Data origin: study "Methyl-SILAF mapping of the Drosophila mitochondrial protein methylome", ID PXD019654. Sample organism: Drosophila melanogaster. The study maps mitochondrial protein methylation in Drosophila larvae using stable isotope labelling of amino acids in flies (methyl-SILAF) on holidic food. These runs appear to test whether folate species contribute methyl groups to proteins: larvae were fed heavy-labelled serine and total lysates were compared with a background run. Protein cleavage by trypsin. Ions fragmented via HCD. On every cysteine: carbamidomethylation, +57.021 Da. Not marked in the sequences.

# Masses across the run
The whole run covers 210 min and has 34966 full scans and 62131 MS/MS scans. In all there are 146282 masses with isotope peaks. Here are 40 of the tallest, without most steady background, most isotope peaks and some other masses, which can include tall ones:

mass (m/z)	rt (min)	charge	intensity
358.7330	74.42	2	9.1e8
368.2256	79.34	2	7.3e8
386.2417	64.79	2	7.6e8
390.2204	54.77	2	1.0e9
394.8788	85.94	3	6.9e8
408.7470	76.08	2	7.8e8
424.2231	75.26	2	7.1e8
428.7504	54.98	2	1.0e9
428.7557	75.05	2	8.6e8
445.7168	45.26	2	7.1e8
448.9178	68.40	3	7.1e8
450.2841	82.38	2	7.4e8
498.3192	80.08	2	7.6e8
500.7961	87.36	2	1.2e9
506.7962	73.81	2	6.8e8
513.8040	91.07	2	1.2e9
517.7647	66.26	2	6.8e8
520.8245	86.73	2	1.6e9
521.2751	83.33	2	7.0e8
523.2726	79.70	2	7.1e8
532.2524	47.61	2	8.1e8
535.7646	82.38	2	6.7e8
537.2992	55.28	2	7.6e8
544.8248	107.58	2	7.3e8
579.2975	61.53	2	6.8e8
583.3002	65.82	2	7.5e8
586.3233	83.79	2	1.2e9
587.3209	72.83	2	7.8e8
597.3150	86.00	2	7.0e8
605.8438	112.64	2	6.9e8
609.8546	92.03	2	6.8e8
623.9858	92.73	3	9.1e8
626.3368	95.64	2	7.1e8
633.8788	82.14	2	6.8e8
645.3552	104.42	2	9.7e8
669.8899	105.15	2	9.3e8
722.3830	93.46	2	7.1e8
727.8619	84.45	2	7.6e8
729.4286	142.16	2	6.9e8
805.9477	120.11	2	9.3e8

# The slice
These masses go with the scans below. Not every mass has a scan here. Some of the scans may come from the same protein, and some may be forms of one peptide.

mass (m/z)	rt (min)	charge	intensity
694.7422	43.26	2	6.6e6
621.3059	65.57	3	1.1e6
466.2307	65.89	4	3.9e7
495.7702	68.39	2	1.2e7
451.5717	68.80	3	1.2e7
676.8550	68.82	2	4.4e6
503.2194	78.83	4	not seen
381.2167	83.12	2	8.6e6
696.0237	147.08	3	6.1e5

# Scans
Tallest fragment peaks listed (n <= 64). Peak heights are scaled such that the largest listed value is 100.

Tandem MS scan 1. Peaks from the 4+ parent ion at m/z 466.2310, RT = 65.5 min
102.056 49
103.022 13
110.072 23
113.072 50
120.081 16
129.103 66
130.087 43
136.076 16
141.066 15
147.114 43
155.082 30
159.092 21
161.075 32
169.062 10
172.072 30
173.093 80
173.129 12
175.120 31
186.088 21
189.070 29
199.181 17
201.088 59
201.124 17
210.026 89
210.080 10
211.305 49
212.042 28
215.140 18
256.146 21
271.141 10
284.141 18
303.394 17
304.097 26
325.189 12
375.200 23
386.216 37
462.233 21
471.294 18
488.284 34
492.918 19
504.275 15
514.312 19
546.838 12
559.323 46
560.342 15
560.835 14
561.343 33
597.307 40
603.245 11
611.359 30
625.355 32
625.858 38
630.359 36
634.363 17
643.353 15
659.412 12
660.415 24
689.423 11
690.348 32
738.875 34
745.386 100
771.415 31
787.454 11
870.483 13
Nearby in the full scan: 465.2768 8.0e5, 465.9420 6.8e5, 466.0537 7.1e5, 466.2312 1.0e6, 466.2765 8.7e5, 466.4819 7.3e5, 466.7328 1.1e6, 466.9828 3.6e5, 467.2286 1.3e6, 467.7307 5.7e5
Ion assignments:
m/z 175.12: y1 +R
m/z 386.22: y3 +PN
m/z 514.31: y4 +K
m/z 643.35: y5 +E
m/z 771.42: y6 +Q
m/z 870.48: y7 +V
m/z 504.28: y8 2+ +H
m/z 597.31: y10 2+ +AD
m/z 690.35: y11 2+ +W
m/z 738.88: y12 2+ +P
m/z 492.92: y12 3+
m/z 201.09: b2 +AE
m/z 173.09: a2
m/z 102.06: Imm-E
m/z 110.07: Imm-H
m/z 159.09: Imm-W
Call: AEANPWADHVQEKPNR
ID confidence: 99%
Protein: von Willebrand factor A domain-containing protein 8 (c12.2, Q9W347)
Probable co-eluting peptide: GMDAALAER (2+), giving b2 189.07, b3 304.10, y3 375.20, y4 488.28, y5 559.32, y6 630.36, y7 745.39

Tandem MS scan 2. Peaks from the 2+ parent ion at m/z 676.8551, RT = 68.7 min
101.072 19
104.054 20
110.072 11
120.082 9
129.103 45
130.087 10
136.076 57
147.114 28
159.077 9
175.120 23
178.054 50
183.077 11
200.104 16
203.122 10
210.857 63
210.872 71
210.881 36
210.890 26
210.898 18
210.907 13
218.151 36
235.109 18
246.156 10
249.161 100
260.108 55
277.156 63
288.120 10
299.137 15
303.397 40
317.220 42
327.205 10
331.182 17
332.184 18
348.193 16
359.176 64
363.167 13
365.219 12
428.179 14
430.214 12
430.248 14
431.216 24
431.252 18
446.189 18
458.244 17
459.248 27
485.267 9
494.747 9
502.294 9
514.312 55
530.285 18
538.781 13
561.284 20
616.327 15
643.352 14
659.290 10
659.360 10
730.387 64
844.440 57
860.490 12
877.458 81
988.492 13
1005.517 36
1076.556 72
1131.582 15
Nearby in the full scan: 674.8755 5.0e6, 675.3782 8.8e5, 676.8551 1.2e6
Ion assignments:
m/z 147.11: y1 +K
m/z 514.31: y4 +PNR
m/z 643.35: y5 +E
m/z 730.39: y6 +S
m/z 877.46: y7 +F
m/z 1005.52: y8 +Q
m/z 1076.56: y9 +A
m/z 538.78: y9 2+
m/z 277.16: b2 +LY
m/z 348.19: b3 +A
m/z 129.10: y1-H2O
m/z 130.09: y1-NH3
m/z 988.49: y8-NH3
m/z 494.75: y8-NH3 2+
m/z 458.24: b4-H2O
m/z 249.16: a2
m/z 363.17: int(YAQ)
m/z 428.18: int(SEPN)
m/z 101.07: Imm-Q
m/z 120.08: Imm-F
m/z 136.08: Imm-Y
Call: LYAQFSEPNRK
ID confidence: 99%
Protein: von Willebrand factor A domain-containing protein 8 (c12.2, Q9W347)

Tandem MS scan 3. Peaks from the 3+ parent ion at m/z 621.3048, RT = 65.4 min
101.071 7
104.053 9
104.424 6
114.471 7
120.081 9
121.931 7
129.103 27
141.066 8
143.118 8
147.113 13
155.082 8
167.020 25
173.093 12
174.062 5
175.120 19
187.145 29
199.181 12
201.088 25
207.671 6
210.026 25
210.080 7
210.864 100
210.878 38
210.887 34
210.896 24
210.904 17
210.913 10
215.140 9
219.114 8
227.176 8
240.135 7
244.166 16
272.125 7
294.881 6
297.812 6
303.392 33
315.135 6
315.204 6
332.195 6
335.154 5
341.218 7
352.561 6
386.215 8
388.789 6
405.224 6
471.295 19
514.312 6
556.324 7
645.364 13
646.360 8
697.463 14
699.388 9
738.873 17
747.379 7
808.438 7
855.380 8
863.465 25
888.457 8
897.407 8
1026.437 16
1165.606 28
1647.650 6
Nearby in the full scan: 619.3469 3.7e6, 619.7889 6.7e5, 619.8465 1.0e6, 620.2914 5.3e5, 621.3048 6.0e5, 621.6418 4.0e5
Same neutral mass as scan 1, in a different charge state and at about the same time. Shared peaks include that scan's b2, y1, y3, y4 and y12 2+.
Ion assignments:
m/z 175.12: y1 +R
m/z 386.22: y3 +PN
m/z 514.31: y4 +K
m/z 738.87: y12 2+
m/z 201.09: b2 +AE
m/z 272.13: b3 +A
m/z 173.09: a2
m/z 101.07: Imm-Q
Call: AEANPWADHVQEKPNR
ID confidence: 90%
Protein: von Willebrand factor A domain-containing protein 8 (c12.2, Q9W347)

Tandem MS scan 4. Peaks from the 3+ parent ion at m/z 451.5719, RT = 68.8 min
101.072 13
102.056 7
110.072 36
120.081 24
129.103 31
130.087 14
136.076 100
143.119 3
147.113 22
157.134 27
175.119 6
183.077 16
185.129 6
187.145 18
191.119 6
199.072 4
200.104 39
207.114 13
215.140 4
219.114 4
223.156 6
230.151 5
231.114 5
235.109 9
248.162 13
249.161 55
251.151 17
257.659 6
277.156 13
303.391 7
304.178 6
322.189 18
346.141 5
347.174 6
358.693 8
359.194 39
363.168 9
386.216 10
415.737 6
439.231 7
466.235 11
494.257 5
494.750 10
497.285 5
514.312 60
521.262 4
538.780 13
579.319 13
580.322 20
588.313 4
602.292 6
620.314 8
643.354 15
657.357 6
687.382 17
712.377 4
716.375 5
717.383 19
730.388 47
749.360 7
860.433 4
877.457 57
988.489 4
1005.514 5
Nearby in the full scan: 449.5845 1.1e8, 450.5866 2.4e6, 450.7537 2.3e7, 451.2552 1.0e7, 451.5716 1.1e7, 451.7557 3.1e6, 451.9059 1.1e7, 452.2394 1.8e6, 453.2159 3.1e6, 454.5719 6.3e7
The same neutral mass as scan 2, in a different charge state and at about the same time. The peaks in common include scan 2's b2, y1, y4, y5, y6, y7, y8 and y9 2+.
Ion assignments:
m/z 147.11: y1 +K
m/z 514.31: y4 +PNR
m/z 257.66: y4 2+
m/z 643.35: y5 +E
m/z 730.39: y6 +S
m/z 877.46: y7 +F
m/z 439.23: y7 2+
m/z 1005.51: y8 +Q
m/z 538.78: y9 2+ +A
m/z 620.31: y10 2+ +Y
m/z 277.16: b2 +LY
m/z 129.10: y1-H2O
m/z 130.09: y1-NH3
m/z 497.29: y4-NH3
m/z 712.38: y6-H2O
m/z 860.43: y7-NH3
m/z 988.49: y8-NH3
m/z 494.26: y8-H2O 2+
m/z 494.75: y8-NH3 2+
m/z 249.16: a2
m/z 200.10: int(AQ)
m/z 207.11: int(YA-CO)
m/z 235.11: int(YA)
m/z 347.17: int(AQF)
m/z 363.17: int(YAQ)
m/z 101.07: Imm-Q
m/z 102.06: Imm-E
m/z 120.08: Imm-F
m/z 136.08: Imm-Y
Call: LYAQFSEPNRK
ID confidence: 99%
Protein: von Willebrand factor A domain-containing protein 8 (c12.2, Q9W347)
Probable co-eluting peptide: ALHLSMTK (2+), giving b2 185.13, y2 248.16, b3 322.19, y4 466.24, y5 579.32, y6 716.38

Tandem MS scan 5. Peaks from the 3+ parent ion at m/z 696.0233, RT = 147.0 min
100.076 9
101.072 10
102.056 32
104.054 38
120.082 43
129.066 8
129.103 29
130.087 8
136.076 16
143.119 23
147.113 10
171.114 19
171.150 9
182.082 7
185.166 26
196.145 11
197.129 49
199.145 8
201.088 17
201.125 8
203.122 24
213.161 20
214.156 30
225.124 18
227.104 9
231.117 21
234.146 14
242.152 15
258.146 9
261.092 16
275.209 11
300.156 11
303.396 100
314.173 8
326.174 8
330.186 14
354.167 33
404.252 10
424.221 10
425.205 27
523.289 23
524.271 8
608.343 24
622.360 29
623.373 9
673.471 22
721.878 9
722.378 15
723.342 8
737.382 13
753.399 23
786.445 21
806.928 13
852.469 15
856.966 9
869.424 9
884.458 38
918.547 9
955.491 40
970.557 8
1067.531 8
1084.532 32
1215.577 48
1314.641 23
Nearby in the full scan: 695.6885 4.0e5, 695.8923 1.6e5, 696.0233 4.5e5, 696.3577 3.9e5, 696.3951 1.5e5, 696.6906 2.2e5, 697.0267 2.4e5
Ion assignments:
m/z 147.11: y1 +K
m/z 275.21: y2 +K
m/z 404.25: y3 +E
m/z 608.34: y5 +GF
m/z 737.38: y6 +E
m/z 884.46: y7 +F
m/z 955.49: y8 +A
m/z 1084.53: y9 +E
m/z 1215.58: y10 +M
m/z 1314.64: y11 +V
m/z 723.34: y12 2+ +M
m/z 242.15: b2 +QL
m/z 129.10: y1-H2O
m/z 130.09: y1-NH3
m/z 225.12: b2-NH3
m/z 354.17: b3-NH3
m/z 424.22: b4-H2O
m/z 425.21: b4-NH3
m/z 523.29: b5-H2O
m/z 524.27: b5-NH3
m/z 622.36: b6-H2O
m/z 753.40: b7-H2O
m/z 852.47: b8-H2O
m/z 101.07: a1
m/z 214.16: a2
m/z 143.12: int(AV-CO)
m/z 171.11: int(AV)
m/z 171.15: int(VV-CO)
m/z 199.15: int(VV)
m/z 201.09: int(EA)
m/z 203.12: int(VM-CO)
m/z 231.12: int(VM)
m/z 258.15: int(EK)
m/z 261.09: int(ME)
m/z 300.16: int(EAV)
m/z 314.17: int(LEA)
m/z 330.19: int(VVM)
m/z 102.06: Imm-E
m/z 104.05: Imm-M
m/z 120.08: Imm-F
Call: QLEAVVMVMEAFEGFEKK with an M+1 precursor
ID confidence: 99%
Protein: von Willebrand factor A domain-containing protein 8 (c12.2, Q9W347)

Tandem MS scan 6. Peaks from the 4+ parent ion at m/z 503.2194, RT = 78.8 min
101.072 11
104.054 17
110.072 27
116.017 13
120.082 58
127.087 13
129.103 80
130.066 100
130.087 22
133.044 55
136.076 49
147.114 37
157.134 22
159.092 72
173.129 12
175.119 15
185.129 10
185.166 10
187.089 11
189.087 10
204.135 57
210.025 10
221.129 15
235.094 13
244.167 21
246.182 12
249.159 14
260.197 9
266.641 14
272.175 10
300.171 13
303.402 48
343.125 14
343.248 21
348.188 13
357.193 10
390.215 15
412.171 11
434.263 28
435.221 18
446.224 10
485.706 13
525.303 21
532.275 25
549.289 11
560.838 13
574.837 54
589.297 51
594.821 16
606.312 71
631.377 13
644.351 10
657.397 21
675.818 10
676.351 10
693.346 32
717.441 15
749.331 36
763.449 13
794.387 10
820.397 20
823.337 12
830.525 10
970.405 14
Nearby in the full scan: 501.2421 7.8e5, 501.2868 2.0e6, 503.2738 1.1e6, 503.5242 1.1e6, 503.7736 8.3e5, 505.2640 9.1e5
Ion assignments:
m/z 147.11: y1 +K
m/z 246.18: y2 +V
m/z 434.26: y4 +ST
m/z 549.29: y5 +D
m/z 606.31: y6 +G
m/z 693.35: y7 +S
m/z 823.34: b7
m/z 412.17: b7 2+
m/z 970.41: b8 +F
m/z 485.71: b8 2+
m/z 129.10: y1-H2O
m/z 130.09: y1-NH3
m/z 235.09: a2
m/z 101.07: Imm-Q
m/z 104.05: Imm-M
m/z 110.07: Imm-H
m/z 120.08: Imm-F
m/z 133.04: Imm-C(cam)
m/z 159.09: Imm-W
Call: MMHAHSQFCWSGDSTVK with an M+1 precursor
ID confidence: 99%
Protein: von Willebrand factor A domain-containing protein 8 (c12.2, Q9W347)

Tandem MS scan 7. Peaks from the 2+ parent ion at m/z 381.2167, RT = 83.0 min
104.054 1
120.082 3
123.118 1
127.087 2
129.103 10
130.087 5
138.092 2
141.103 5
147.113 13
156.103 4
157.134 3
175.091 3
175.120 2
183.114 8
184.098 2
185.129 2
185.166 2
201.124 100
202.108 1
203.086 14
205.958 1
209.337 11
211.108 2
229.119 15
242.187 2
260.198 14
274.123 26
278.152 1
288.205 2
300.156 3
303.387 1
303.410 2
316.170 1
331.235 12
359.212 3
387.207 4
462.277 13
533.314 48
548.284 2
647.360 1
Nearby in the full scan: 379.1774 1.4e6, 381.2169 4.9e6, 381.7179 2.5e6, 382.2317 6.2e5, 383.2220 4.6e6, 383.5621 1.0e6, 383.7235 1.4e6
Ion assignments:
m/z 147.11: y1 +K
m/z 260.20: y2 +L
m/z 331.24: y3 +A
m/z 462.28: y4 +M
m/z 533.31: y5 +A
m/z 229.12: b2 +DL
m/z 300.16: b3 +A
m/z 129.10: y1-H2O
m/z 130.09: y1-NH3
m/z 242.19: y2-H2O
m/z 211.11: b2-H2O
m/z 201.12: a2
m/z 157.13: int(LA-CO)
m/z 175.09: int(AM-CO)
m/z 185.13: int(LA)
m/z 203.09: int(AM)
m/z 274.12: int(AMA)
m/z 316.17: int(LAM)
m/z 387.21: int(LAMA)
m/z 104.05: Imm-M
Call: DLAMALK
ID confidence: 99%
Protein: von Willebrand factor A domain-containing protein 8 (c12.2, Q9W347)

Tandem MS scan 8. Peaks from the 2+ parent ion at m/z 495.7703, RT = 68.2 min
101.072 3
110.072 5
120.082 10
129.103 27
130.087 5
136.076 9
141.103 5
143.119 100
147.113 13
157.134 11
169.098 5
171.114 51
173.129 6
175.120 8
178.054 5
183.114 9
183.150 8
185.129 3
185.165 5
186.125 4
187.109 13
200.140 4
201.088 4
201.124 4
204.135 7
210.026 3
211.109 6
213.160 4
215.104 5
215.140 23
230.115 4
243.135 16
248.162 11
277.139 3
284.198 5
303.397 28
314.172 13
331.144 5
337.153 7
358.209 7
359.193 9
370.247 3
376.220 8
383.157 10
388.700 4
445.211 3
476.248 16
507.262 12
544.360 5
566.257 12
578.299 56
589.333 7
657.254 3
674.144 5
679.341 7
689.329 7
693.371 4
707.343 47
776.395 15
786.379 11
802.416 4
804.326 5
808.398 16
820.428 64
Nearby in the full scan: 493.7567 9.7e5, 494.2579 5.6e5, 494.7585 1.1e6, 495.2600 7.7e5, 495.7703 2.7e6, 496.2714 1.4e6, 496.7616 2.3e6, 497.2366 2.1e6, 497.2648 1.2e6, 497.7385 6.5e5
Ion assignments:
m/z 147.11: y1 +K
m/z 248.16: y2 +T
m/z 376.22: y3 +Q
m/z 507.26: y4 +M
m/z 578.30: y5 +A
m/z 707.34: y6 +E
m/z 820.43: y7 +L
m/z 171.11: b2 +AV
m/z 284.20: b3 +L
m/z 129.10: y1-H2O
m/z 130.09: y1-NH3
m/z 358.21: y3-H2O
m/z 359.19: y3-NH3
m/z 689.33: y6-H2O
m/z 802.42: y7-H2O
m/z 143.12: a2
m/z 185.17: int(VL-CO)
m/z 201.09: int(EA)
m/z 213.16: int(VL)
m/z 215.14: int(LE-CO)
m/z 230.12: int(QT)
m/z 243.14: int(LE)
m/z 314.17: int(LEA)
m/z 331.14: int(AMQ)
m/z 445.21: int(LEAM)
m/z 101.07: Imm-Q
Call: AVLEAMQTK
ID confidence: 99%
Protein: von Willebrand factor A domain-containing protein 8 (c12.2, Q9W347)

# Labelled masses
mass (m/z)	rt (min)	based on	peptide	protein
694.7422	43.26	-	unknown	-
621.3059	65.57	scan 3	AEANPWADHVQEKPNR	c12.2
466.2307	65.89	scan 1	AEANPWADHVQEKPNR	c12.2
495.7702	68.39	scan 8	AVLEAMQTK	c12.2
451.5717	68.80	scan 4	LYAQFSEPNRK	c12.2
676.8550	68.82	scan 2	LYAQFSEPNRK	c12.2
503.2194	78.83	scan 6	MMHAHSQFCWSGDSTVK with an M+1 precursor	c12.2
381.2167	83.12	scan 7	DLAMALK	c12.2
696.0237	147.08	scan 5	QLEAVVMVMEAFEGFEKK with an M+1 precursor	c12.2

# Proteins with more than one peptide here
- Scans 1, 2, 3, 4, 5, 6, 7 and 8: 6 peptides of von Willebrand factor A domain-containing protein 8 (c12.2, Q9W347). These scans cover residues 1121-1131, 1138-1146, 1181-1196, 1220-1237, 1273-1289 and 1326-1332 of its 1386 residues.